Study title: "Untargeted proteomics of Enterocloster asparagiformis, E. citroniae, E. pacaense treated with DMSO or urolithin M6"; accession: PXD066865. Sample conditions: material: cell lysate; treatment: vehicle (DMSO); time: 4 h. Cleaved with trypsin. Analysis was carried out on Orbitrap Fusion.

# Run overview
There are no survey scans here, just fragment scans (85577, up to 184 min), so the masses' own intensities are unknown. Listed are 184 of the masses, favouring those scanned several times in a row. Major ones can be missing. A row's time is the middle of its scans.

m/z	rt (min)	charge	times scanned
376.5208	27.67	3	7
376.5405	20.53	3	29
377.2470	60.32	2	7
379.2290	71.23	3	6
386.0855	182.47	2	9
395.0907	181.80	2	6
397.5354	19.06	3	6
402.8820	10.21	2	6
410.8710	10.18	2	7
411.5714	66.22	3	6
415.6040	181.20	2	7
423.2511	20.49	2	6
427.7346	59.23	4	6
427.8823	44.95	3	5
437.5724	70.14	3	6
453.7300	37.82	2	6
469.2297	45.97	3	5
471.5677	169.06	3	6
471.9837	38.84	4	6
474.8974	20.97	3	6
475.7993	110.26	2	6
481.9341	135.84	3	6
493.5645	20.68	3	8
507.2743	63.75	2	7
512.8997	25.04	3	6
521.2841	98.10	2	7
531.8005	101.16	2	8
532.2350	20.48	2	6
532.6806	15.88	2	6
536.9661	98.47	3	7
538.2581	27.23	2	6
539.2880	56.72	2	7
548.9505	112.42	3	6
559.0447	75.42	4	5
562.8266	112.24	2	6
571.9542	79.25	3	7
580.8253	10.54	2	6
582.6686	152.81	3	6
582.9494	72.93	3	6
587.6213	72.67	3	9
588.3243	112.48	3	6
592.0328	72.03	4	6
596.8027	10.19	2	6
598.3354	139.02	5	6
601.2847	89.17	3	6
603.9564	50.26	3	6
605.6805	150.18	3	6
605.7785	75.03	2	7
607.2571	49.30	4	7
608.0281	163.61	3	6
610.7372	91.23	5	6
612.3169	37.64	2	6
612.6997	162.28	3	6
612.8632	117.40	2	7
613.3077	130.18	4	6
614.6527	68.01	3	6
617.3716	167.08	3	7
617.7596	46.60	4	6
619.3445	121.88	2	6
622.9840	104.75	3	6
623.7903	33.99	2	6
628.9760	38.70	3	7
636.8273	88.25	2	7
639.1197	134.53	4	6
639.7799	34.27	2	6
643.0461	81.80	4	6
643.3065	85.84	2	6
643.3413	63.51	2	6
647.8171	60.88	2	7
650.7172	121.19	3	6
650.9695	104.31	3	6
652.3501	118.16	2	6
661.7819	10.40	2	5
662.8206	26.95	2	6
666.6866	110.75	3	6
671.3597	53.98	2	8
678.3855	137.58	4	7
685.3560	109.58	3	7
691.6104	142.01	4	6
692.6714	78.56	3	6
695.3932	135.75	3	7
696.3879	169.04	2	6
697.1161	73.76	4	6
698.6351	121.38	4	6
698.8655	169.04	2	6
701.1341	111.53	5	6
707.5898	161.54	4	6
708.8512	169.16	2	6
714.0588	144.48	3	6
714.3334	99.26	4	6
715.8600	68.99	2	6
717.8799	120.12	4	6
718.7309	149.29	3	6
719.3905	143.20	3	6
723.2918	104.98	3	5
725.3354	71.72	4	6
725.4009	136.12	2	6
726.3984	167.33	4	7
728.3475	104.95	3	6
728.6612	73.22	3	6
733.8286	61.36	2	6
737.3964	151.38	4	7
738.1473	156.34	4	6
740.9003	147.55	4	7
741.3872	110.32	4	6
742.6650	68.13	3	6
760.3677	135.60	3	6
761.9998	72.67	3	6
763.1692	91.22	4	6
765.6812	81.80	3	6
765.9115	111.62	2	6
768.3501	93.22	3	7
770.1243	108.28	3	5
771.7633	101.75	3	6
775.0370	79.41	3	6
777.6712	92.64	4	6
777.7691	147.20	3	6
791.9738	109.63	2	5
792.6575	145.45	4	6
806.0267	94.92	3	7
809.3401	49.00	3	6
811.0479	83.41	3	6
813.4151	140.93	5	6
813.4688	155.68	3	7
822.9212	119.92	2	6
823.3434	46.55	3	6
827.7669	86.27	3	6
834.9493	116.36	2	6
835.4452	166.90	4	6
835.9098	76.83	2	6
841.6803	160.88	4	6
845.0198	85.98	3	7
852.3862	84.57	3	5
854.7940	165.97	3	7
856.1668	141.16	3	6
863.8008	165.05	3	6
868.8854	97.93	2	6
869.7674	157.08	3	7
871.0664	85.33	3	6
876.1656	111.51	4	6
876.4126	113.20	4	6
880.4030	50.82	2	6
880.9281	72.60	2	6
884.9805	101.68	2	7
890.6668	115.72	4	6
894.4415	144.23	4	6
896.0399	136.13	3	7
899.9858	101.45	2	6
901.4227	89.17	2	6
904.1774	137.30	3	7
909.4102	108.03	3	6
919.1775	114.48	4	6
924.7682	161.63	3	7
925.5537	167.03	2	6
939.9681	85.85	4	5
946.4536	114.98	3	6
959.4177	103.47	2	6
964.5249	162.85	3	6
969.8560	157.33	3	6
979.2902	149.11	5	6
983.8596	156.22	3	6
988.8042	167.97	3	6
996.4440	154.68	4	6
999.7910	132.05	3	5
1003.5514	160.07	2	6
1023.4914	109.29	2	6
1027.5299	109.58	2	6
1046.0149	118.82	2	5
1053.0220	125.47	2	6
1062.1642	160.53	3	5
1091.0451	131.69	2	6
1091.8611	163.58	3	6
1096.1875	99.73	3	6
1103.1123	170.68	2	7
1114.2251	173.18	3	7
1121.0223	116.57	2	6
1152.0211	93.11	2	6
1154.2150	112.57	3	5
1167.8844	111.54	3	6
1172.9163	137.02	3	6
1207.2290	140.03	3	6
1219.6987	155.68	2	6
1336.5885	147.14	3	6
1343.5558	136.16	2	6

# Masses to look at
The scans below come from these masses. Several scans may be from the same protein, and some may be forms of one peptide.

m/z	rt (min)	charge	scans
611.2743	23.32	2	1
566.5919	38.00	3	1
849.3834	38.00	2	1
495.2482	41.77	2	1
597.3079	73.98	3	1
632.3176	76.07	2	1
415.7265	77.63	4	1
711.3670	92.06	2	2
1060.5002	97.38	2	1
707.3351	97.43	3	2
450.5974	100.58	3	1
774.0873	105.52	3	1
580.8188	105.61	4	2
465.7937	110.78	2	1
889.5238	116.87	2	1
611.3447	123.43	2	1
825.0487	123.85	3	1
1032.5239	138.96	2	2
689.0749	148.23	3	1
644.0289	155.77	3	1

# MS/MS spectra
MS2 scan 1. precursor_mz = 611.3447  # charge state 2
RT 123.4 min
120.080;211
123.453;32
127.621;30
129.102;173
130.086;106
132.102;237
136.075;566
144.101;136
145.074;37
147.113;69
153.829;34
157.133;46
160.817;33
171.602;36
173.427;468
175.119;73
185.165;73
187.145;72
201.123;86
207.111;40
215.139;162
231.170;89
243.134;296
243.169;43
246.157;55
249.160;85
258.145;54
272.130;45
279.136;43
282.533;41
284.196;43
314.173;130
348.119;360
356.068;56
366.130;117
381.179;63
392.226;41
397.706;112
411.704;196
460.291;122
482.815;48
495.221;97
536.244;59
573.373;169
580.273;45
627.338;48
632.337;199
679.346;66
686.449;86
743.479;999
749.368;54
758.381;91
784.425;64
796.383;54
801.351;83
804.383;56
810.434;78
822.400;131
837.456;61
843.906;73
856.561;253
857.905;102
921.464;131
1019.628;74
Suggested sequence: DSYIGLITLAR
P(correct): 99%
Protein: arginine--tRNA ligase (CLOSTASPAR_03633, C0D2Z3, [Clostridium] asparagiforme)
Annotated peaks:
120.080;211 ?
123.453;32 ?
127.621;30 ?
129.102;173 ?
130.086;106 ?
132.102;237 ?
136.075;566 Y immonium
144.101;136 ?
145.074;37 ?
147.113;69 ?
153.829;34 ?
157.133;46 ?
160.817;33 ?
171.602;36 ?
173.427;468 ?
175.119;73 y1
185.165;73 ?
187.145;72 ?
201.123;86 ?
207.111;40 ?
215.139;162 ?
231.170;89 ?
243.134;296 ?
243.169;43 ?
246.157;55 y2
249.160;85 ?
258.145;54 ?
272.130;45 ?
279.136;43 ?
282.533;41 ?
284.196;43 int IGL
314.173;130 ?
348.119;360 b3-H2O
356.068;56 ?
366.130;117 b3
381.179;63 ?
392.226;41 ?
397.706;112 ?
411.704;196 ?
460.291;122 y4
482.815;48 ?
495.221;97 ?
536.244;59 ?
573.373;169 y5
580.273;45 ?
627.338;48 ?
632.337;199 ?
679.346;66 ?
686.449;86 y6
743.479;999 y7
749.368;54 ?
758.381;91 ?
784.425;64 ?
796.383;54 ?
801.351;83 ?
804.383;56 ?
810.434;78 ?
822.400;131 ?
837.456;61 ?
843.906;73 ?
856.561;253 y8
857.905;102 ?
921.464;131 ?
1019.628;74 y9

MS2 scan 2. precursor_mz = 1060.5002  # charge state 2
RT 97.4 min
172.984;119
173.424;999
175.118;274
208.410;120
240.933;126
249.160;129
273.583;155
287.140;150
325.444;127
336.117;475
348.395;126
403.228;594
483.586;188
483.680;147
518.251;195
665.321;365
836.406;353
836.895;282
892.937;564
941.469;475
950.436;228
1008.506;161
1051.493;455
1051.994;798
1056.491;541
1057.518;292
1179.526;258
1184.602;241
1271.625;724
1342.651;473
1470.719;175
Suggested sequence: YGDLSNQASKDYIFDVER
P(correct): 99%
Protein: arginine--tRNA ligase (CLOSTASPAR_03633, C0D2Z3, [Clostridium] asparagiforme)
Annotated peaks:
172.984;119 ?
173.424;999 ?
175.118;274 y1
208.410;120 ?
240.933;126 ?
249.160;129 ?
273.583;155 ?
287.140;150 y2-NH3
325.444;127 ?
336.117;475 b3
348.395;126 ?
403.228;594 y3
483.586;188 ?
483.680;147 ?
518.251;195 y4
665.321;365 y5
836.406;353 y14^2
836.895;282 ?
892.937;564 y15^2
941.469;475 y7
950.436;228 y16^2
1008.506;161 ?
1051.493;455 precursor-H2O^2
1051.994;798 precursor-NH3^2
1056.491;541 y8
1057.518;292 ?
1179.526;258 b11
1184.602;241 y9
1271.625;724 y10
1342.651;473 y11
1470.719;175 y12

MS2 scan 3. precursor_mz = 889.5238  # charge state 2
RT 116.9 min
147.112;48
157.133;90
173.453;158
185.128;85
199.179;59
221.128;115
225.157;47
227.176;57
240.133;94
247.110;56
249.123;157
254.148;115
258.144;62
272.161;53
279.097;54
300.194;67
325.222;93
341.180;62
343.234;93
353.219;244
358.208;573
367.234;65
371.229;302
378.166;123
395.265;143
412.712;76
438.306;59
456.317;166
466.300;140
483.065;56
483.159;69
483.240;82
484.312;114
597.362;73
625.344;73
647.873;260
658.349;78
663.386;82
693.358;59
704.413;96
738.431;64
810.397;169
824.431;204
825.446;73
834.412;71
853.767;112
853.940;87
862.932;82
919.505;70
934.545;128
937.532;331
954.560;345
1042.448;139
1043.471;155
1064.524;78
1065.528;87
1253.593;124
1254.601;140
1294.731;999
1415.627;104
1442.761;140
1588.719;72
Suggested sequence: LASVLPGSVPSSVLIPGGK
P(correct): 90%
Protein: ABC transporter, ATP-binding protein (CLOSTASPAR_06859, C0DC52, [Clostridium] asparagiforme)
Annotated peaks:
147.112;48 y1
157.133;90 a2
173.453;158 ?
185.128;85 b2
199.179;59 int LI-CO
221.128;115 ?
225.157;47 ?
227.176;57 int LI
240.133;94 int ASV-H2O
247.110;56 ?
249.123;157 ?
254.148;115 b3-H2O
258.144;62 int ASV
272.161;53 b3
279.097;54 ?
300.194;67 ?
325.222;93 ?
341.180;62 y4-NH3
343.234;93 a4
353.219;244 b4-H2O
358.208;573 y4
367.234;65 int VLPG
371.229;302 b4
378.166;123 ?
395.265;143 ?
412.712;76 ?
438.306;59 ?
456.317;166 a5
466.300;140 b5-H2O
483.065;56 ?
483.159;69 ?
483.240;82 ?
484.312;114 b5
597.362;73 int PSSVLI
625.344;73 ?
647.873;260 y14^2
658.349;78 ?
663.386;82 ?
693.358;59 ?
704.413;96 y15^2
738.431;64 ?
810.397;169 ?
824.431;204 ?
825.446;73 ?
834.412;71 ?
853.767;112 ?
853.940;87 ?
862.932;82 ?
919.505;70 ?
934.545;128 ?
937.532;331 y10-NH3
954.560;345 y10
1042.448;139 ?
1043.471;155 ?
1064.524;78 ?
1065.528;87 ?
1253.593;124 ?
1254.601;140 ?
1294.731;999 y14
1415.627;104 ?
1442.761;140 ?
1588.719;72 ?

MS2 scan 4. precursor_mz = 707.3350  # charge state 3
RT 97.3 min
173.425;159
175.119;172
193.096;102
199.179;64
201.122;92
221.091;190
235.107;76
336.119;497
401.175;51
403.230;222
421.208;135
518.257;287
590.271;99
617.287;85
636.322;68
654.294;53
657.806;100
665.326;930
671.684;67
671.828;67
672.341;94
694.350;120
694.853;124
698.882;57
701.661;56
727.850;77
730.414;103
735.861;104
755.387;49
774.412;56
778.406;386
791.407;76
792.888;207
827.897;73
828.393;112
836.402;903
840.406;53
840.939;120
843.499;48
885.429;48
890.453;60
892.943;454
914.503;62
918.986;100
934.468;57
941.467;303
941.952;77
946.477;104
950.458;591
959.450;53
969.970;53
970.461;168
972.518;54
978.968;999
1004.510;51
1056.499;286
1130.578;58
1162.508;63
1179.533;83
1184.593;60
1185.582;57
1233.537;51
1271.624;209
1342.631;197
Same neutral mass as scan 2, at another charge and at about the same time. Shared peaks include that scan's y5, y7, y8, y9, y10, y14^2, y15^2 and y16^2.
Suggested sequence: YGDLSNQASKDYIFDVER
P(correct): 99%
Protein: arginine--tRNA ligase (CLOSTASPAR_03633, C0D2Z3, [Clostridium] asparagiforme)
Annotated peaks:
173.425;159 ?
175.119;172 y1
193.096;102 a2
199.179;64 ?
201.122;92 int LS
221.091;190 b2
235.107;76 ?
336.119;497 b3
401.175;51 int SNQA
403.230;222 y3
421.208;135 ?
518.257;287 y4
590.271;99 b11^2
617.287;85 ?
636.322;68 y10^2
654.294;53 ?
657.806;100 ?
665.326;930 y5
671.684;67 ?
671.828;67 y11^2
672.341;94 ?
694.350;120 ?
694.853;124 ?
698.882;57 ?
701.661;56 precursor-NH3^3
727.850;77 ?
730.414;103 ?
735.861;104 y12^2
755.387;49 ?
774.412;56 ?
778.406;386 y6
791.407;76 ?
792.888;207 y13^2
827.897;73 y14-NH3^2
828.393;112 y14-NH3^2 13C
836.402;903 y14^2
840.406;53 ?
840.939;120 ?
843.499;48 ?
885.429;48 ?
890.453;60 ?
892.943;454 y15^2
914.503;62 ?
918.986;100 ?
934.468;57 ?
941.467;303 y7
941.952;77 y16-NH3^2
946.477;104 ?
950.458;591 y16^2
959.450;53 ?
969.970;53 y17-H2O^2
970.461;168 y17-NH3^2
972.518;54 ?
978.968;999 y17^2
1004.510;51 ?
1056.499;286 y8
1130.578;58 ?
1162.508;63 b11-NH3
1179.533;83 b11
1184.593;60 y9
1185.582;57 ?
1233.537;51 ?
1271.624;209 y10
1342.631;197 ?

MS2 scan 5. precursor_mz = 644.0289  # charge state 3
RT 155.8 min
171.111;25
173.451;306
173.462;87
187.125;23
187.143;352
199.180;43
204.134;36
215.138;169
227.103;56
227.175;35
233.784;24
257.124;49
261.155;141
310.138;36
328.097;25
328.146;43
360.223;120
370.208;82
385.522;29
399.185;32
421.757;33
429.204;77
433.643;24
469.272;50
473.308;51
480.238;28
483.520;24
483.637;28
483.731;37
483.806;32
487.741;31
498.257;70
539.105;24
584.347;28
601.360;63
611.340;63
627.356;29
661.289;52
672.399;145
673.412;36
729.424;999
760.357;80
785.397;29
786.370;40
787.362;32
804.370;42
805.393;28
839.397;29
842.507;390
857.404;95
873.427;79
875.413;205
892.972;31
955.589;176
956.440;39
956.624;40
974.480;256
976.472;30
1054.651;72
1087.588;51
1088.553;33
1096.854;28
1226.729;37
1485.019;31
Suggested sequence: none found
Part of the spectrum fits: TLFDPETAVILGAQIVGGK [z=3] - y2 204.134, b2 215.138, y3 261.155, y4 360.223, y5 473.308, y7 672.399, y8 729.424, y9 842.507, b8 875.413, y10 955.589, b9 974.480

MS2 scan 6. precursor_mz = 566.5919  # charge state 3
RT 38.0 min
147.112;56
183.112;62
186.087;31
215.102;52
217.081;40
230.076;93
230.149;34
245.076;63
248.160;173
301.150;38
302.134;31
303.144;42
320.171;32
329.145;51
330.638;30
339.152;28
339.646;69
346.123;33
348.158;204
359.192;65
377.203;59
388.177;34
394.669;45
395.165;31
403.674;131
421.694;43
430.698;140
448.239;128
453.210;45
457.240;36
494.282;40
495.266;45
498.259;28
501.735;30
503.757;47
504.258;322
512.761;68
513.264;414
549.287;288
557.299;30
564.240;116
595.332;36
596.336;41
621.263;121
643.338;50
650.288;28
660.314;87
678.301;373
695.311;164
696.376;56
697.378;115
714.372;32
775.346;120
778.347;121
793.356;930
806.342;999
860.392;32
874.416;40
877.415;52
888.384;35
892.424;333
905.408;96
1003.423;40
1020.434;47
Suggested sequence: YREDGGQVDETAETK
P(correct): 99%
Protein: arginine--tRNA ligase (CLOSTASPAR_03633, C0D2Z3, [Clostridium] asparagiforme)
Annotated peaks:
147.112;56 y1
183.112;62 ?
186.087;31 int GQ
215.102;52 int VD
217.081;40 int ED-CO
230.076;93 int DGG
230.149;34 y2-H2O
245.076;63 int ED
248.160;173 y2
301.150;38 ?
302.134;31 int ETA
303.144;42 b2-NH3
320.171;32 b2
329.145;51 ?
330.638;30 b6-H2O^2
339.152;28 ?
339.646;69 b6^2
346.123;33 int DET
348.158;204 ?
359.192;65 y3-H2O
377.203;59 y3
388.177;34 y7-H2O^2
394.669;45 b7-H2O^2
395.165;31 b7-NH3^2
403.674;131 b7^2
421.694;43 ?
430.698;140 ?
448.239;128 y4
453.210;45 b8^2
457.240;36 ?
494.282;40 ?
495.266;45 ?
498.259;28 ?
501.735;30 y9-H2O^2
503.757;47 ?
504.258;322 ?
512.761;68 ?
513.264;414 ?
549.287;288 y5
557.299;30 ?
564.240;116 b4
595.332;36 ?
596.336;41 ?
621.263;121 b5
643.338;50 ?
650.288;28 ?
660.314;87 y6-H2O
678.301;373 ?
695.311;164 ?
696.376;56 ?
697.378;115 ?
714.372;32 ?
775.346;120 y7-H2O
778.347;121 a7
793.356;930 y7
806.342;999 b7
860.392;32 ?
874.416;40 y8-H2O
877.415;52 a8
888.384;35 b8-NH3
892.424;333 y8
905.408;96 b8
1003.423;40 ?
1020.434;47 b9

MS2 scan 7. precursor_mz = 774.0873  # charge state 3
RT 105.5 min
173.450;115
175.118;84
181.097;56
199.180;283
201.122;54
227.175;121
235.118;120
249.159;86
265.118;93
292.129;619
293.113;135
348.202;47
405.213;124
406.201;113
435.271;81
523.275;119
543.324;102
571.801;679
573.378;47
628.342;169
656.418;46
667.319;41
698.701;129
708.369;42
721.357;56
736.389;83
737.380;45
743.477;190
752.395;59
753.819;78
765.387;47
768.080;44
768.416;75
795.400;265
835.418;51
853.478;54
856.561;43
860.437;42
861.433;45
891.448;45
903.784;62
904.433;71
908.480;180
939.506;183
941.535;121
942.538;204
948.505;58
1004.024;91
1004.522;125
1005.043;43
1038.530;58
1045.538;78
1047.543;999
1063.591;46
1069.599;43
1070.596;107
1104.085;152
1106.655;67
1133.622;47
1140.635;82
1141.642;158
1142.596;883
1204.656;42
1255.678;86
Against scan 1, the neutral mass is about 1098.57 Da heavier. Recurring here: that scan's y1, y7 and y8.
Suggested sequence: ILSEGDEARKDSYIGLITLAR
P(correct): 99%
Protein: arginine--tRNA ligase (CLOSTASPAR_03633, C0D2Z3, [Clostridium] asparagiforme)
Annotated peaks:
173.450;115 ?
175.118;84 y1
181.097;56 ?
199.180;283 a2
201.122;54 ?
227.175;121 b2
235.118;120 ?
249.159;86 ?
265.118;93 ?
292.129;619 ?
293.113;135 ?
348.202;47 ?
405.213;124 ?
406.201;113 ?
435.271;81 ?
523.275;119 ?
543.324;102 ?
571.801;679 ?
573.378;47 ?
628.342;169 ?
656.418;46 ?
667.319;41 ?
698.701;129 y19^3
708.369;42 ?
721.357;56 ?
736.389;83 y20^3
737.380;45 ?
743.477;190 y7
752.395;59 ?
753.819;78 ?
765.387;47 ?
768.080;44 precursor-H2O^3
768.416;75 precursor-NH3^3
795.400;265 ?
835.418;51 ?
853.478;54 y15^2
856.561;43 y8
860.437;42 ?
861.433;45 ?
891.448;45 ?
903.784;62 ?
904.433;71 ?
908.480;180 ?
939.506;183 y17^2
941.535;121 ?
942.538;204 ?
948.505;58 ?
1004.024;91 y18^2
1004.522;125 y18^2 13C
1005.043;43 ?
1038.530;58 y19-H2O^2
1045.538;78 ?
1047.543;999 y19^2
1063.591;46 ?
1069.599;43 ?
1070.596;107 ?
1104.085;152 y20^2
1106.655;67 y10
1133.622;47 ?
1140.635;82 ?
1141.642;158 ?
1142.596;883 ?
1204.656;42 y11-NH3
1255.678;86 ?

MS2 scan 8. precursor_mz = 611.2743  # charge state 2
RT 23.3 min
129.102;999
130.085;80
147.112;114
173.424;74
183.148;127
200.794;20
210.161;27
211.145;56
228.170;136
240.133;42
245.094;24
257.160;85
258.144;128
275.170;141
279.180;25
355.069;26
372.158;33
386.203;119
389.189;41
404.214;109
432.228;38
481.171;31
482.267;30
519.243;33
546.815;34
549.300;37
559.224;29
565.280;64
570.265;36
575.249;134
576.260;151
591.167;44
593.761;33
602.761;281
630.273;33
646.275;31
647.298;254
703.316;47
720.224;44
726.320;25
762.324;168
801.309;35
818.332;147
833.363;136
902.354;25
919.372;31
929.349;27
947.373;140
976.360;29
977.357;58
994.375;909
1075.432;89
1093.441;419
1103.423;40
Suggested sequence: KVMDQNDEDK
P(correct): 90%
Protein: DUF1266 domain-containing protein (GPL26_18895, A0AA41K7Q0, Enterocloster citroniae)
Annotated peaks:
129.102;999 y1-H2O
130.085;80 y1-NH3
147.112;114 y1
173.424;74 ?
183.148;127 ?
200.794;20 ?
210.161;27 b2-H2O
211.145;56 b2-NH3
228.170;136 b2
240.133;42 ?
245.094;24 ?
257.160;85 ?
258.144;128 ?
275.170;141 ?
279.180;25 ?
355.069;26 ?
372.158;33 ?
386.203;119 ?
389.189;41 ?
404.214;109 ?
432.228;38 ?
481.171;31 ?
482.267;30 ?
519.243;33 ?
546.815;34 ?
549.300;37 ?
559.224;29 ?
565.280;64 ?
570.265;36 ?
575.249;134 ?
576.260;151 ?
591.167;44 ?
593.761;33 ?
602.761;281 precursor-NH3^2
630.273;33 ?
646.275;31 ?
647.298;254 ?
703.316;47 ?
720.224;44 ?
726.320;25 ?
762.324;168 ?
801.309;35 ?
818.332;147 ?
833.363;136 ?
902.354;25 ?
919.372;31 ?
929.349;27 ?
947.373;140 ?
976.360;29 y8-H2O
977.357;58 y8-NH3
994.375;909 y8
1075.432;89 b9
1093.441;419 y9
1103.423;40 ?

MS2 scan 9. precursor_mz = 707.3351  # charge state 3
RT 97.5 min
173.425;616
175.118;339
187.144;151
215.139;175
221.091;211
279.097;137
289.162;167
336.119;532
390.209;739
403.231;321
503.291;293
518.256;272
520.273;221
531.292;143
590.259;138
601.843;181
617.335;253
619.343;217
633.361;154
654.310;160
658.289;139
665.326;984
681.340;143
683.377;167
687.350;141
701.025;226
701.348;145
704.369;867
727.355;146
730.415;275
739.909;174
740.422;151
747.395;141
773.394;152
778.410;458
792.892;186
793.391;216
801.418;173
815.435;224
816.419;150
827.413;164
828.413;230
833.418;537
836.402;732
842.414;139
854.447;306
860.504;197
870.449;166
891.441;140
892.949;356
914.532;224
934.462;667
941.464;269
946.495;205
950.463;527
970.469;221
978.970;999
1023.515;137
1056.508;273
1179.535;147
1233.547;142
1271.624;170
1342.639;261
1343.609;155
The same precursor as scan 4 and at about the same time. Shared peaks include scan 4's y7, y8, y10, y13^2, y14^2, y15^2, y16^2 and y17^2.
Suggested sequence: YGDLSNQASKDYIFDVER
P(correct): 99%
Protein: arginine--tRNA ligase (CLOSTASPAR_03633, C0D2Z3, [Clostridium] asparagiforme)
Annotated peaks:
173.425;616 ?
175.118;339 y1
187.144;151 ?
215.139;175 ?
221.091;211 b2
279.097;137 ?
289.162;167 ?
336.119;532 b3
390.209;739 ?
403.231;321 y3
503.291;293 ?
518.256;272 y4
520.273;221 ?
531.292;143 ?
590.259;138 b11^2
601.843;181 ?
617.335;253 ?
619.343;217 ?
633.361;154 ?
654.310;160 ?
658.289;139 ?
665.326;984 y5
681.340;143 ?
683.377;167 ?
687.350;141 ?
701.025;226 ?
701.348;145 ?
704.369;867 ?
727.355;146 y12-NH3^2
730.415;275 ?
739.909;174 ?
740.422;151 ?
747.395;141 ?
773.394;152 ?
778.410;458 y6
792.892;186 y13^2
793.391;216 y13^2 13C
801.418;173 ?
815.435;224 ?
816.419;150 ?
827.413;164 y14-H2O^2
828.413;230 ?
833.418;537 ?
836.402;732 y14^2
842.414;139 ?
854.447;306 ?
860.504;197 ?
870.449;166 ?
891.441;140 ?
892.949;356 y15^2
914.532;224 ?
934.462;667 ?
941.464;269 y7
946.495;205 ?
950.463;527 y16^2
970.469;221 y17-NH3^2
978.970;999 y17^2
1023.515;137 ?
1056.508;273 y8
1179.535;147 b11
1233.547;142 ?
1271.624;170 y10
1342.639;261 y11
1343.609;155 ?
Probable co-eluting peptide: YDKLLNLKVDYIGGDGQTESNITNR [z=4] - b2 279.097, y2 289.162, y3 390.209, y4 503.291, b4 520.273, y5 617.335, b5 633.361, y6 704.369, y7 833.418, y8 934.462

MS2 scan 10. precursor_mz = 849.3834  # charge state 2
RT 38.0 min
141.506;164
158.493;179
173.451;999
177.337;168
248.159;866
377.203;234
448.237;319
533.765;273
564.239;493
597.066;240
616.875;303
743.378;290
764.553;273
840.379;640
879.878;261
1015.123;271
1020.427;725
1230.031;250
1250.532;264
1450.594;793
The same neutral mass as scan 6, at another charge and at about the same time. Shared peaks include that scan's b4, b9, y2, y3 and y4.
Suggested sequence: YREDGGQVDETAETK
P(correct): 90%
Protein: arginine--tRNA ligase (CLOSTASPAR_03633, C0D2Z3, [Clostridium] asparagiforme)
Annotated peaks:
141.506;164 ?
158.493;179 ?
173.451;999 ?
177.337;168 ?
248.159;866 y2
377.203;234 y3
448.237;319 y4
533.765;273 ?
564.239;493 b4
597.066;240 ?
616.875;303 ?
743.378;290 ?
764.553;273 ?
840.379;640 precursor-H2O^2
879.878;261 ?
1015.123;271 ?
1020.427;725 b9
1230.031;250 ?
1250.532;264 b11
1450.594;793 b13

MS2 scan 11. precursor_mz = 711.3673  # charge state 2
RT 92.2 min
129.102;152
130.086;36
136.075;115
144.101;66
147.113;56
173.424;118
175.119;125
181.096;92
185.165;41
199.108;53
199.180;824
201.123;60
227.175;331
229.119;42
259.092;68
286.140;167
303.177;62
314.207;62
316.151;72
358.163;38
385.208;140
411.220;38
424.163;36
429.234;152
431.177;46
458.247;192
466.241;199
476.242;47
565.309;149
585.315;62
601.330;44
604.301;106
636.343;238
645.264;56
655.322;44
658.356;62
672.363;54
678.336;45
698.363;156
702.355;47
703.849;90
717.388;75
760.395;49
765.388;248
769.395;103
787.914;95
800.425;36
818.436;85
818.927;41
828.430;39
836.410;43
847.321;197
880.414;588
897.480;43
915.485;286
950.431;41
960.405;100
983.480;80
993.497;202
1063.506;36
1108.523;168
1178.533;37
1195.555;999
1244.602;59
Suggested sequence: LISDIDEAVYQR
P(correct): 99%
Protein: arginine--tRNA ligase (CLOSTASPAR_03633, C0D2Z3, [Clostridium] asparagiforme)
Annotated peaks:
129.102;152 ?
130.086;36 ?
136.075;115 Y immonium
144.101;66 ?
147.113;56 ?
173.424;118 ?
175.119;125 y1
181.096;92 ?
185.165;41 ?
199.108;53 ?
199.180;824 a2
201.123;60 int IS
227.175;331 b2
229.119;42 int DI
259.092;68 ?
286.140;167 ?
303.177;62 y2
314.207;62 b3
316.151;72 int ISD
358.163;38 int IDE
385.208;140 ?
411.220;38 b4-H2O
424.163;36 ?
429.234;152 b4
431.177;46 int SDID
458.247;192 ?
466.241;199 y3
476.242;47 ?
565.309;149 y4
585.315;62 ?
601.330;44 ?
604.301;106 ?
636.343;238 y5
645.264;56 ?
655.322;44 ?
658.356;62 ?
672.363;54 ?
678.336;45 ?
698.363;156 ?
702.355;47 precursor-H2O^2
703.849;90 ?
717.388;75 ?
760.395;49 ?
765.388;248 y6
769.395;103 ?
787.914;95 ?
800.425;36 ?
818.436;85 ?
818.927;41 ?
828.430;39 ?
836.410;43 ?
847.321;197 ?
880.414;588 y7
897.480;43 ?
915.485;286 ?
950.431;41 ?
960.405;100 ?
983.480;80 ?
993.497;202 y8
1063.506;36 ?
1108.523;168 y9
1178.533;37 y10-NH3
1195.555;999 y10
1244.602;59 ?

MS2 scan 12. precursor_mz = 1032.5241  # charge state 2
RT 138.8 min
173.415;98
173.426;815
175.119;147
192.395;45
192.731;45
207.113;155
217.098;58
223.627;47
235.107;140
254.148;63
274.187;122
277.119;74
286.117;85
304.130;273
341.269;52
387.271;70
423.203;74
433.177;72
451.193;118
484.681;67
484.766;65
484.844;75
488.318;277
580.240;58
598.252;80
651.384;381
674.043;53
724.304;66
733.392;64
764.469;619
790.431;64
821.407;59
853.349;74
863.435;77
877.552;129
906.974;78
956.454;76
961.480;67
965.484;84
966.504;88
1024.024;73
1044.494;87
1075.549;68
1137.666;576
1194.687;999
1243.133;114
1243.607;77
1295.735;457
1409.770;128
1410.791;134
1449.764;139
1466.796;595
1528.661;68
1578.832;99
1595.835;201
Suggested sequence: FSSFEGNTGPYILYTIVR
P(correct): 99%
Protein: arginine--tRNA ligase (CLOSTASPAR_03633, C0D2Z3, [Clostridium] asparagiforme)
Annotated peaks:
173.415;98 ?
173.426;815 ?
175.119;147 y1
192.395;45 ?
192.731;45 ?
207.113;155 a2
217.098;58 b2-H2O
223.627;47 ?
235.107;140 b2
254.148;63 ?
274.187;122 y2
277.119;74 int FE
286.117;85 ?
304.130;273 b3-H2O
341.269;52 ?
387.271;70 y3
423.203;74 ?
433.177;72 ?
451.193;118 b4-H2O
484.681;67 ?
484.766;65 ?
484.844;75 ?
488.318;277 y4
580.240;58 b5-H2O
598.252;80 b5
651.384;381 y5
674.043;53 ?
724.304;66 ?
733.392;64 ?
764.469;619 y6
790.431;64 ?
821.407;59 ?
853.349;74 ?
863.435;77 ?
877.552;129 y7
906.974;78 ?
956.454;76 ?
961.480;67 ?
965.484;84 ?
966.504;88 ?
1024.024;73 ?
1044.494;87 ?
1075.549;68 ?
1137.666;576 y9
1194.687;999 y10
1243.133;114 ?
1243.607;77 ?
1295.735;457 y11
1409.770;128 y12
1410.791;134 ?
1449.764;139 y13-NH3
1466.796;595 y13
1528.661;68 ?
1578.832;99 ?
1595.835;201 y14

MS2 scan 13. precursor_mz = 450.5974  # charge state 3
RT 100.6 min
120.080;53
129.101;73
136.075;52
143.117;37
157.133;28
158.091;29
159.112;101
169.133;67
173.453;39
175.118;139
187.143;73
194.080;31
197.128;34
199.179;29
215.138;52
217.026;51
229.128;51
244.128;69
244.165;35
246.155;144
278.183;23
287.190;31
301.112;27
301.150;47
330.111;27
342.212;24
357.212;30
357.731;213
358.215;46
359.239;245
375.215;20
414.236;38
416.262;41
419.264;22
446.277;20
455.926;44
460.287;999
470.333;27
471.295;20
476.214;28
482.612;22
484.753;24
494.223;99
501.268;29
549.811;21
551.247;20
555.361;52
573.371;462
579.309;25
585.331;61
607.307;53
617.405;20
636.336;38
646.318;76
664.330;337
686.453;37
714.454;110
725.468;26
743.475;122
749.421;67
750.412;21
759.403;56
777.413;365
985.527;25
Against scan 1, this peptide measures about 128.10 Da heavier. The peaks in common include scan 1's y1, y2, y4, y5, y6 and y7. Shifted by that mass: that scan's b3 to 494.223 (b4 here).
Suggested sequence: KDSYIGLITLAR
P(correct): 99%
Protein: arginine--tRNA ligase (CLOSTASPAR_03633, C0D2Z3, [Clostridium] asparagiforme)
Annotated peaks:
120.080;53 ?
129.101;73 ?
136.075;52 Y immonium
143.117;37 ?
157.133;28 ?
158.091;29 y1-NH3
159.112;101 ?
169.133;67 ?
173.453;39 ?
175.118;139 y1
187.143;73 int IT-CO
194.080;31 ?
197.128;34 int IT-H2O
199.179;29 ?
215.138;52 int IT
217.026;51 ?
229.128;51 y2-NH3
244.128;69 b2
244.165;35 ?
246.155;144 y2
278.183;23 y5-H2O^2
287.190;31 y5^2
301.112;27 ?
301.150;47 ?
330.111;27 ?
342.212;24 y3-NH3
357.212;30 ?
357.731;213 ?
358.215;46 ?
359.239;245 y3
375.215;20 ?
414.236;38 ?
416.262;41 ?
419.264;22 ?
446.277;20 ?
455.926;44 ?
460.287;999 y4
470.333;27 ?
471.295;20 ?
476.214;28 b4-H2O
482.612;22 ?
484.753;24 ?
494.223;99 b4
501.268;29 ?
549.811;21 ?
551.247;20 ?
555.361;52 y5-H2O
573.371;462 y5
579.309;25 a5
585.331;61 ?
607.307;53 b5
617.405;20 ?
636.336;38 a6
646.318;76 b6-H2O
664.330;337 b6
686.453;37 y6
714.454;110 ?
725.468;26 y7-H2O
743.475;122 y7
749.421;67 a7
750.412;21 ?
759.403;56 b7-H2O
777.413;365 b7
985.527;25 ?

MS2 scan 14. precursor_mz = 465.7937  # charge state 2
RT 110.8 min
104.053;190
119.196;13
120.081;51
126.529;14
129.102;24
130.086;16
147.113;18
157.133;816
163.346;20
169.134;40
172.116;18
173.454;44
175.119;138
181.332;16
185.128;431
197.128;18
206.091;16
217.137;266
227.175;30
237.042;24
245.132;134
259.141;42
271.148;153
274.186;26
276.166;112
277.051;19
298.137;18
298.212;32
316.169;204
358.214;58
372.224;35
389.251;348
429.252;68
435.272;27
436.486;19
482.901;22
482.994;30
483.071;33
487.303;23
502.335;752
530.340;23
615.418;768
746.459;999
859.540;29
Suggested sequence: ALMLLLTR
P(correct): 99%
Protein: arginine--tRNA ligase (CLOSTASPAR_03633, C0D2Z3, [Clostridium] asparagiforme)
Annotated peaks:
104.053;190 M immonium
119.196;13 ?
120.081;51 ?
126.529;14 ?
129.102;24 ?
130.086;16 ?
147.113;18 ?
157.133;816 a2
163.346;20 ?
169.134;40 ?
172.116;18 ?
173.454;44 ?
175.119;138 y1
181.332;16 ?
185.128;431 b2
197.128;18 ?
206.091;16 ?
217.137;266 int LM-CO
227.175;30 int LL
237.042;24 ?
245.132;134 int LM
259.141;42 y2-NH3
271.148;153 ?
274.186;26 ?
276.166;112 y2
277.051;19 ?
298.137;18 ?
298.212;32 ?
316.169;204 b3
358.214;58 int LML
372.224;35 y3-NH3
389.251;348 y3
429.252;68 b4
435.272;27 ?
436.486;19 ?
482.901;22 ?
482.994;30 ?
483.071;33 ?
487.303;23 ?
502.335;752 y4
530.340;23 ?
615.418;768 y5
746.459;999 y6
859.540;29 y7

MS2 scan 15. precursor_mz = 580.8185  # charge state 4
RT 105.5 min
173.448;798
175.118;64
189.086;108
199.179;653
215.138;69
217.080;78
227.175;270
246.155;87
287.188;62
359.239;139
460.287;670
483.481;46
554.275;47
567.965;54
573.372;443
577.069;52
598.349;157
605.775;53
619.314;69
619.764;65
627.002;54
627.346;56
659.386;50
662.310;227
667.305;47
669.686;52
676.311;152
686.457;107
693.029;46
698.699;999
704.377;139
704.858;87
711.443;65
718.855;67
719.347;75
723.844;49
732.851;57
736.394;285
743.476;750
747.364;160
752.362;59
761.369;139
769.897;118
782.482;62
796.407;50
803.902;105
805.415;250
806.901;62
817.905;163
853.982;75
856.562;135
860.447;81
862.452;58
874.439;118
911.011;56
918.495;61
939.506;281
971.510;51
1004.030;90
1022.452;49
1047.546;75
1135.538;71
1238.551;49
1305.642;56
The same neutral mass as scan 7, in a different charge state and at about the same time. Recurring here: that scan's y1, y7, y8, y17^2, y18^2, y19^2, y19^3 and y20^3.
Suggested sequence: ILSEGDEARKDSYIGLITLAR
P(correct): 99%
Protein: arginine--tRNA ligase (CLOSTASPAR_03633, C0D2Z3, [Clostridium] asparagiforme)
Annotated peaks:
173.448;798 ?
175.118;64 y1
189.086;108 int SE-CO
199.179;653 a2
215.138;69 int IT
217.080;78 int SE
227.175;270 b2
246.155;87 y2
287.188;62 y5^2
359.239;139 y3
460.287;670 y4
483.481;46 ?
554.275;47 ?
567.965;54 ?
573.372;443 y5
577.069;52 ?
598.349;157 ?
605.775;53 ?
619.314;69 ?
619.764;65 ?
627.002;54 ?
627.346;56 ?
659.386;50 ?
662.310;227 ?
667.305;47 ?
669.686;52 y18^3
676.311;152 ?
686.457;107 y6
693.029;46 ?
698.699;999 y19^3
704.377;139 ?
704.858;87 ?
711.443;65 ?
718.855;67 ?
719.347;75 ?
723.844;49 b13-H2O^2
732.851;57 b13^2
736.394;285 y20^3
743.476;750 y7
747.364;160 ?
752.362;59 ?
761.369;139 ?
769.897;118 ?
782.482;62 ?
796.407;50 ?
803.902;105 ?
805.415;250 ?
806.901;62 ?
817.905;163 b15^2
853.982;75 ?
856.562;135 y8
860.447;81 ?
862.452;58 ?
874.439;118 b16^2
911.011;56 ?
918.495;61 ?
939.506;281 y17^2
971.510;51 ?
1004.030;90 y18^2
1022.452;49 ?
1047.546;75 y19^2
1135.538;71 ?
1238.551;49 ?
1305.642;56 ?

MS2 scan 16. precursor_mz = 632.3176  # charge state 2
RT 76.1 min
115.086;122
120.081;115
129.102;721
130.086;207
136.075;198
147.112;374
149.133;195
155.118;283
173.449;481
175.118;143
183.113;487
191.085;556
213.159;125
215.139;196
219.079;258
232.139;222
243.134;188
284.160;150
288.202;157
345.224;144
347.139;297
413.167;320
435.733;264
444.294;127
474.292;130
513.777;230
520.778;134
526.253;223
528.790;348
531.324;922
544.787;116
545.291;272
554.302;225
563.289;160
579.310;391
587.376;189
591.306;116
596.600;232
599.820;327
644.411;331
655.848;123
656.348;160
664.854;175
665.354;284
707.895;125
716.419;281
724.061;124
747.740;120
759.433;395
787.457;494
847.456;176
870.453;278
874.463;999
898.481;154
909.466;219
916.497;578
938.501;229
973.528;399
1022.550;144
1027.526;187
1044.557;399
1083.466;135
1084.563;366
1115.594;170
Suggested sequence: M(ox)AQEAELDLVK isolated at M+1
P(correct): 99%
Protein: Translation initiation factor IF-3 (infC, A0AA41FL20, Enterocloster citroniae)
Annotated peaks:
115.086;122 ?
120.081;115 ?
129.102;721 y1-H2O
130.086;207 y1-NH3
136.075;198 ?
147.112;374 y1
149.133;195 ?
155.118;283 ?
173.449;481 ?
175.118;143 ?
183.113;487 ?
191.085;556 a2
213.159;125 ?
215.139;196 ?
219.079;258 b2
232.139;222 ?
243.134;188 ?
284.160;150 ?
288.202;157 ?
345.224;144 ?
347.139;297 b3
413.167;320 ?
435.733;264 ?
444.294;127 ?
474.292;130 y4
513.777;230 y9-H2O^2
520.778;134 ?
526.253;223 ?
528.790;348 ?
531.324;922 ?
544.787;116 ?
545.291;272 ?
554.302;225 ?
563.289;160 ?
579.310;391 ?
587.376;189 y5
591.306;116 ?
596.600;232 ?
599.820;327 precursor-CH4SO^2
644.411;331 ?
655.848;123 ?
656.348;160 ?
664.854;175 ?
665.354;284 ?
707.895;125 ?
716.419;281 y6
724.061;124 ?
747.740;120 ?
759.433;395 ?
787.457;494 y7
847.456;176 ?
870.453;278 ?
874.463;999 ?
898.481;154 y8-H2O
909.466;219 ?
916.497;578 y8
938.501;229 ?
973.528;399 ?
1022.550;144 ?
1027.526;187 y9-NH3
1044.557;399 y9
1083.466;135 ?
1084.563;366 ?
1115.594;170 y10

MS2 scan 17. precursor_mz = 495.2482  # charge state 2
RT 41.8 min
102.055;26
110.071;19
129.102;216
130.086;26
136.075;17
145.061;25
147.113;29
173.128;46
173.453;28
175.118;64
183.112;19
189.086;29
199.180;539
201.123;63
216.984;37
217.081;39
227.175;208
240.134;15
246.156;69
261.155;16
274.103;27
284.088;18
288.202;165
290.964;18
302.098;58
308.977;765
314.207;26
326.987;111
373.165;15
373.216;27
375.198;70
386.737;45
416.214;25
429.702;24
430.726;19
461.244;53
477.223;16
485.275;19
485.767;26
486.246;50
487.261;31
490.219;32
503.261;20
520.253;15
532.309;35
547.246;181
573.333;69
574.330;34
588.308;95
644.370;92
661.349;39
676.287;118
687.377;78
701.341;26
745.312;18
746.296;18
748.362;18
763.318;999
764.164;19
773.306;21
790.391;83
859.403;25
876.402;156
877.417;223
Against scan 15, this peptide measures about 1330.76 Da lighter. Shared peaks include that scan's b2, y1 and y2.
Suggested sequence: ILSEGDEAR
P(correct): 99%
Protein: arginine--tRNA ligase (CLOSTASPAR_03633, C0D2Z3, [Clostridium] asparagiforme)
Annotated peaks:
102.055;26 E immonium
110.071;19 ?
129.102;216 ?
130.086;26 ?
136.075;17 ?
145.061;25 ?
147.113;29 ?
173.128;46 int LS-CO
173.453;28 ?
175.118;64 y1
183.112;19 int LS-H2O
189.086;29 int SE-CO
199.180;539 a2
201.123;63 int LS
216.984;37 ?
217.081;39 int SE
227.175;208 b2
240.134;15 ?
246.156;69 y2
261.155;16 ?
274.103;27 int SEG
284.088;18 int EGD-H2O
288.202;165 ?
290.964;18 ?
302.098;58 int EGD
308.977;765 ?
314.207;26 b3
326.987;111 ?
373.165;15 ?
373.216;27 ?
375.198;70 y3
386.737;45 ?
416.214;25 ?
429.702;24 y8-H2O^2
430.726;19 ?
461.244;53 ?
477.223;16 ?
485.275;19 ?
485.767;26 ?
486.246;50 precursor-H2O^2
487.261;31 ?
490.219;32 y4
503.261;20 ?
520.253;15 ?
532.309;35 ?
547.246;181 y5
573.333;69 ?
574.330;34 ?
588.308;95 ?
644.370;92 ?
661.349;39 ?
676.287;118 y6
687.377;78 ?
701.341;26 ?
745.312;18 y7-H2O
746.296;18 y7-NH3
748.362;18 ?
763.318;999 y7
764.164;19 ?
773.306;21 ?
790.391;83 ?
859.403;25 ?
876.402;156 y8
877.417;223 ?

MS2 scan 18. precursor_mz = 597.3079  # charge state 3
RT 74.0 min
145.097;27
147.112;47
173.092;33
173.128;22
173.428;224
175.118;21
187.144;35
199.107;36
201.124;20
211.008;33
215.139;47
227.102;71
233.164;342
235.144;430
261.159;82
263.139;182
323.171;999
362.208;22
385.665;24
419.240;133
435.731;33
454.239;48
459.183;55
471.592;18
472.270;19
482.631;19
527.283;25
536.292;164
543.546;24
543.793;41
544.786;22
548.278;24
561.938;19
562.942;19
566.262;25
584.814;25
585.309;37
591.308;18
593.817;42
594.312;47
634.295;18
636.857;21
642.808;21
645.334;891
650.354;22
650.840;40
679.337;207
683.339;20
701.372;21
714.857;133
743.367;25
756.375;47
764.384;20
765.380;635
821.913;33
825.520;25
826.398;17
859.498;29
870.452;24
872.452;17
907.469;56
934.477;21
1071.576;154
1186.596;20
Suggested sequence: FITAGNDPDELRNTVK
P(correct): 99%
Protein: Putative dihydropyrimidinase (CLOSTASPAR_04531, C0D5I5, [Clostridium] asparagiforme)
Annotated peaks:
145.097;27 ?
147.112;47 y1
173.092;33 ?
173.128;22 ?
173.428;224 ?
175.118;21 ?
187.144;35 ?
199.107;36 ?
201.124;20 ?
211.008;33 ?
215.139;47 ?
227.102;71 ?
233.164;342 a2
235.144;430 ?
261.159;82 b2
263.139;182 ?
323.171;999 ?
362.208;22 b3
385.665;24 ?
419.240;133 ?
435.731;33 ?
454.239;48 ?
459.183;55 ?
471.592;18 ?
472.270;19 ?
482.631;19 ?
527.283;25 y9-H2O^2
536.292;164 y9^2
543.546;24 ?
543.793;41 ?
544.786;22 ?
548.278;24 ?
561.938;19 ?
562.942;19 ?
566.262;25 ?
584.814;25 ?
585.309;37 ?
591.308;18 precursor-H2O^3
593.817;42 ?
594.312;47 ?
634.295;18 ?
636.857;21 ?
642.808;21 ?
645.334;891 ?
650.354;22 ?
650.840;40 ?
679.337;207 y12^2
683.339;20 ?
701.372;21 ?
714.857;133 y13^2
743.367;25 ?
756.375;47 y14-H2O^2
764.384;20 ?
765.380;635 y14^2
821.913;33 y15^2
825.520;25 ?
826.398;17 ?
859.498;29 y7
870.452;24 ?
872.452;17 ?
907.469;56 ?
934.477;21 ?
1071.576;154 y9
1186.596;20 y10

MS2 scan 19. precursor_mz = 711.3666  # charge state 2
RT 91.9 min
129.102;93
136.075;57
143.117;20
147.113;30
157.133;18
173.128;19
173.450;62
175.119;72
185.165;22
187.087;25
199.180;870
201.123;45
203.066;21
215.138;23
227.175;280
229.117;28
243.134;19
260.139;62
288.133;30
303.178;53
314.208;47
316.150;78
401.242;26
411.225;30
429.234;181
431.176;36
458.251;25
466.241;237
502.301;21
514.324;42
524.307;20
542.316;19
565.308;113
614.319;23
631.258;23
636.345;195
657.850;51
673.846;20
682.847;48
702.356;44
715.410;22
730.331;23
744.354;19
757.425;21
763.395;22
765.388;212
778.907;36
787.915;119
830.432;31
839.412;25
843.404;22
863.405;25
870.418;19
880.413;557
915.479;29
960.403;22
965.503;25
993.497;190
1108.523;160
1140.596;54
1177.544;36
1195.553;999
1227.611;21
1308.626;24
Same precursor as scan 11 and at about the same time. The peaks in common include scan 11's y3, y4, y5, y6, y7, y8, y9 and y10.
Suggested sequence: LISDIDEAVYQR
P(correct): 99%
Protein: arginine--tRNA ligase (CLOSTASPAR_03633, C0D2Z3, [Clostridium] asparagiforme)
Annotated peaks:
129.102;93 ?
136.075;57 Y immonium
143.117;20 ?
147.113;30 ?
157.133;18 ?
173.128;19 int IS-CO
173.450;62 ?
175.119;72 y1
185.165;22 ?
187.087;25 ?
199.180;870 a2
201.123;45 int IS
203.066;21 int SD
215.138;23 ?
227.175;280 b2
229.117;28 int DI
243.134;19 ?
260.139;62 ?
288.133;30 ?
303.178;53 y2
314.208;47 b3
316.150;78 int ISD
401.242;26 a4
411.225;30 b4-H2O
429.234;181 b4
431.176;36 int SDID
458.251;25 ?
466.241;237 y3
502.301;21 ?
514.324;42 a5
524.307;20 b5-H2O
542.316;19 b5
565.308;113 y4
614.319;23 ?
631.258;23 ?
636.345;195 y5
657.850;51 ?
673.846;20 ?
682.847;48 ?
702.356;44 precursor-H2O^2
715.410;22 ?
730.331;23 ?
744.354;19 ?
757.425;21 ?
763.395;22 ?
765.388;212 y6
778.907;36 ?
787.915;119 ?
830.432;31 ?
839.412;25 b8-H2O
843.404;22 ?
863.405;25 ?
870.418;19 ?
880.413;557 y7
915.479;29 ?
960.403;22 ?
965.503;25 ?
993.497;190 y8
1108.523;160 y9
1140.596;54 ?
1177.544;36 y10-H2O
1195.553;999 y10
1227.611;21 ?
1308.626;24 y11

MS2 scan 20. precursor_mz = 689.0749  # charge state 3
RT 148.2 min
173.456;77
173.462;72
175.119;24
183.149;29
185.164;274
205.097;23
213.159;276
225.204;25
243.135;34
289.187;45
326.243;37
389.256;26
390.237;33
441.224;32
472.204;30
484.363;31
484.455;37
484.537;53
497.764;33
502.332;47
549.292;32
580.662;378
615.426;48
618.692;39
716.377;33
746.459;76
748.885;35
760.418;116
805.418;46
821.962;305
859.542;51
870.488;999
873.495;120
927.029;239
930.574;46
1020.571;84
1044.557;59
Compared with scan 14, this peptide measures about 1134.63 Da heavier. The peaks in common include scan 14's y1, y4, y6 and y7.
Suggested sequence: VILPPAGETEKALMLLLTR
P(correct): 99%
Protein: arginine--tRNA ligase (CLOSTASPAR_03633, C0D2Z3, [Clostridium] asparagiforme)
Annotated peaks:
173.456;77 ?
173.462;72 ?
175.119;24 y1
183.149;29 ?
185.164;274 a2
205.097;23 ?
213.159;276 b2
225.204;25 ?
243.135;34 ?
289.187;45 ?
326.243;37 b3
389.256;26 ?
390.237;33 ?
441.224;32 ?
472.204;30 ?
484.363;31 ?
484.455;37 ?
484.537;53 ?
497.764;33 ?
502.332;47 y4
549.292;32 ?
580.662;378 y16^3
615.426;48 ?
618.692;39 ?
716.377;33 ?
746.459;76 y6
748.885;35 ?
760.418;116 ?
805.418;46 ?
821.962;305 y15^2
859.542;51 y7
870.488;999 y16^2
873.495;120 ?
927.029;239 y17^2
930.574;46 y8
1020.571;84 ?
1044.557;59 ?

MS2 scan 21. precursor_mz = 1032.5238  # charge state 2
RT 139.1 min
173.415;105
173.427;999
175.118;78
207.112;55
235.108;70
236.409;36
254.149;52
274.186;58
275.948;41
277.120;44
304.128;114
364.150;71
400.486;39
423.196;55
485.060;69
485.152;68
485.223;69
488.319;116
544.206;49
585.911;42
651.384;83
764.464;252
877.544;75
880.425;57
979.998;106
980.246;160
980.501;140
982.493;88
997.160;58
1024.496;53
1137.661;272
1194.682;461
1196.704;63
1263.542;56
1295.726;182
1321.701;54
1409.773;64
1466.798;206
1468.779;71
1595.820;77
Same precursor as scan 12 and at about the same time. The peaks in common include that scan's y6, y7, y9, y10, y11, y12, y13 and y14.
Suggested sequence: FSSFEGNTGPYILYTIVR
P(correct): 99%
Protein: arginine--tRNA ligase (CLOSTASPAR_03633, C0D2Z3, [Clostridium] asparagiforme)
Annotated peaks:
173.415;105 ?
173.427;999 ?
175.118;78 y1
207.112;55 a2
235.108;70 b2
236.409;36 ?
254.149;52 ?
274.186;58 y2
275.948;41 ?
277.120;44 int FE
304.128;114 b3-H2O
364.150;71 int SFE
400.486;39 ?
423.196;55 ?
485.060;69 ?
485.152;68 ?
485.223;69 ?
488.319;116 y4
544.206;49 ?
585.911;42 ?
651.384;83 y5
764.464;252 y6
877.544;75 y7
880.425;57 ?
979.998;106 ?
980.246;160 ?
980.501;140 ?
982.493;88 ?
997.160;58 ?
1024.496;53 ?
1137.661;272 y9
1194.682;461 y10
1196.704;63 ?
1263.542;56 ?
1295.726;182 y11
1321.701;54 ?
1409.773;64 y12
1466.798;206 y13
1468.779;71 ?
1595.820;77 y14

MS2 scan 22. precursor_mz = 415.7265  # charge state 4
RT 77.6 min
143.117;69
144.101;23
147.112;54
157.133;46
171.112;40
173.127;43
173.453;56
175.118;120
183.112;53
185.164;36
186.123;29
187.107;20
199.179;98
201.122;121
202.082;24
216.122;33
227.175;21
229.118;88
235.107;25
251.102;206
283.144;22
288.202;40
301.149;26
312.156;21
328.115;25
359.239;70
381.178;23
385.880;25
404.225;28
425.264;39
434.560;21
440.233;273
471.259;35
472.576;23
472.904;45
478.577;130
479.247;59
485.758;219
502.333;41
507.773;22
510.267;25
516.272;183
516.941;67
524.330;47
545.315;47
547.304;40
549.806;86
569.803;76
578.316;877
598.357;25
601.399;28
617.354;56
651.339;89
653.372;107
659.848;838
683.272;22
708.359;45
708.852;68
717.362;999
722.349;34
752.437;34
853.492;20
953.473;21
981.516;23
Suggested sequence: IIDYGKYRYELAR
P(correct): 99%
Protein: Translation initiation factor IF-3 (infC, A0AA41FL20, Enterocloster citroniae)
Annotated peaks:
143.117;69 ?
144.101;23 ?
147.112;54 ?
157.133;46 ?
171.112;40 ?
173.127;43 ?
173.453;56 ?
175.118;120 y1
183.112;53 ?
185.164;36 ?
186.123;29 int GK
187.107;20 ?
199.179;98 a2
201.122;121 int ID-CO
202.082;24 ?
216.122;33 ?
227.175;21 b2
229.118;88 int ID
235.107;25 ?
251.102;206 ?
283.144;22 ?
288.202;40 ?
301.149;26 ?
312.156;21 ?
328.115;25 ?
359.239;70 y3
381.178;23 ?
385.880;25 y9^3
404.225;28 y6^2
425.264;39 ?
434.560;21 b10^3
440.233;273 y10^3
471.259;35 y4-NH3
472.576;23 ?
472.904;45 ?
478.577;130 y11^3
479.247;59 ?
485.758;219 y7^2
502.333;41 ?
507.773;22 ?
510.267;25 ?
516.272;183 y12^3
516.941;67 ?
524.330;47 ?
545.315;47 ?
547.304;40 ?
549.806;86 y8^2
569.803;76 y9-NH3^2
578.316;877 y9^2
598.357;25 ?
601.399;28 ?
617.354;56 ?
651.339;89 y5
653.372;107 ?
659.848;838 y10^2
683.272;22 ?
708.359;45 y11-H2O^2
708.852;68 y11-NH3^2
717.362;999 y11^2
722.349;34 ?
752.437;34 ?
853.492;20 ?
953.473;21 ?
981.516;23 ?

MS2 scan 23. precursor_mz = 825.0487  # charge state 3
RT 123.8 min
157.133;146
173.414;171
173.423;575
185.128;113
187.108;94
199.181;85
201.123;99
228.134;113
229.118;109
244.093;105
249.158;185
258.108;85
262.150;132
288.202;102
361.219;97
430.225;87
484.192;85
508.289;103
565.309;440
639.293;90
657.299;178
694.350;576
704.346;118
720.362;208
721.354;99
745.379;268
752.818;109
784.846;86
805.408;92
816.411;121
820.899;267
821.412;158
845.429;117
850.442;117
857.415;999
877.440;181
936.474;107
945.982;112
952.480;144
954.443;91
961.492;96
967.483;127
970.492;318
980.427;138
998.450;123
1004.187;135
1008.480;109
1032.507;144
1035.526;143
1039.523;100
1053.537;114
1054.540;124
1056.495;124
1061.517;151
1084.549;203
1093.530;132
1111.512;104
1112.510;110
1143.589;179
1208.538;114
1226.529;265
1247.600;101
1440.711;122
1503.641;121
Suggested sequence: ENLHYPDELDYNLYEGFVSR
P(correct): 99%
Protein: Putative dihydropyrimidinase (CLOSTASPAR_04531, C0D5I5, [Clostridium] asparagiforme)
Annotated peaks:
157.133;146 ?
173.414;171 ?
173.423;575 ?
185.128;113 ?
187.108;94 int VS
199.181;85 ?
201.123;99 int LD-CO
228.134;113 int NL
229.118;109 int LD
244.093;105 b2
249.158;185 ?
258.108;85 ?
262.150;132 y2
288.202;102 ?
361.219;97 y3
430.225;87 ?
484.192;85 ?
508.289;103 y4
565.309;440 y5
639.293;90 b5-H2O
657.299;178 b5
694.350;576 y6
704.346;118 ?
720.362;208 ?
721.354;99 ?
745.379;268 ?
752.818;109 ?
784.846;86 ?
805.408;92 ?
816.411;121 ?
820.899;267 ?
821.412;158 ?
845.429;117 ?
850.442;117 ?
857.415;999 y7
877.440;181 ?
936.474;107 ?
945.982;112 ?
952.480;144 y8-H2O
954.443;91 ?
961.492;96 ?
967.483;127 ?
970.492;318 y8
980.427;138 ?
998.450;123 ?
1004.187;135 ?
1008.480;109 ?
1032.507;144 ?
1035.526;143 ?
1039.523;100 ?
1053.537;114 ?
1054.540;124 ?
1056.495;124 ?
1061.517;151 ?
1084.549;203 y9
1093.530;132 ?
1111.512;104 b9
1112.510;110 b9 13C
1143.589;179 ?
1208.538;114 b10-H2O
1226.529;265 b10
1247.600;101 y10
1440.711;122 ?
1503.641;121 b12

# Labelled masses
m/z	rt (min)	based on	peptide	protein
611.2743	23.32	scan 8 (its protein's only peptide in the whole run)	KVMDQNDEDK	DUF1266 domain-containing protein (A0AA41K7Q0) (rests on one peptide)
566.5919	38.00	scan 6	YREDGGQVDETAETK	arginine--tRNA ligase (C0D2Z3)
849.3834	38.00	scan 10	YREDGGQVDETAETK	arginine--tRNA ligase (C0D2Z3)
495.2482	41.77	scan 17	ILSEGDEAR	arginine--tRNA ligase (C0D2Z3)
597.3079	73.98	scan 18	FITAGNDPDELRNTVK	Putative dihydropyrimidinase (C0D5I5)
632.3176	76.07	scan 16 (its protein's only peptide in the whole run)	M(ox)AQEAELDLVK isolated at M+1	infC (rests on one peptide)
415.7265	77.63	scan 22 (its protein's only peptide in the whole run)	IIDYGKYRYELAR	infC (rests on one peptide)
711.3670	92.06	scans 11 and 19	LISDIDEAVYQR	arginine--tRNA ligase (C0D2Z3)
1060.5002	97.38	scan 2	YGDLSNQASKDYIFDVER	arginine--tRNA ligase (C0D2Z3)
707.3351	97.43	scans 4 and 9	YGDLSNQASKDYIFDVER	arginine--tRNA ligase (C0D2Z3)
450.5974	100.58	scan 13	KDSYIGLITLAR	arginine--tRNA ligase (C0D2Z3)
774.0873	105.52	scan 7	ILSEGDEARKDSYIGLITLAR	arginine--tRNA ligase (C0D2Z3)
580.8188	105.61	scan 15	ILSEGDEARKDSYIGLITLAR	arginine--tRNA ligase (C0D2Z3)
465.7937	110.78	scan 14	ALMLLLTR	arginine--tRNA ligase (C0D2Z3)
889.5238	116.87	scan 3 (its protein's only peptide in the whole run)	LASVLPGSVPSSVLIPGGK	ABC transporter, ATP-binding protein (C0DC52) (rests on one peptide)
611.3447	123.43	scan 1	DSYIGLITLAR	arginine--tRNA ligase (C0D2Z3)
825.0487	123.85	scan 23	ENLHYPDELDYNLYEGFVSR	Putative dihydropyrimidinase (C0D5I5)
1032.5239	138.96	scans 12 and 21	FSSFEGNTGPYILYTIVR	arginine--tRNA ligase (C0D2Z3)
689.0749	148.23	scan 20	VILPPAGETEKALMLLLTR	arginine--tRNA ligase (C0D2Z3)
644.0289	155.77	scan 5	no label	-

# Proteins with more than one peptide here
- Scans 1, 2, 4, 6, 7, 9, 10, 11, 12, 13, 14, 15, 17, 19, 20 and 21: 10 peptides of arginine--tRNA ligase (CLOSTASPAR_03633, C0D2Z3, [Clostridium] asparagiforme). These scans cover residues 58-69, 97-132, 140-173 and 210-230 of its 248 residues.
- Scans 16 and 22: 2 peptides of Translation initiation factor IF-3 (infC, A0AA41FL20, Enterocloster citroniae). These scans cover residues 32-42 and 54-66 of its 164 residues.
- Scans 18 and 23: 2 peptides of Putative dihydropyrimidinase (CLOSTASPAR_04531, C0D5I5, [Clostridium] asparagiforme). These scans cover residues 134-149 and 422-441 of its 476 residues.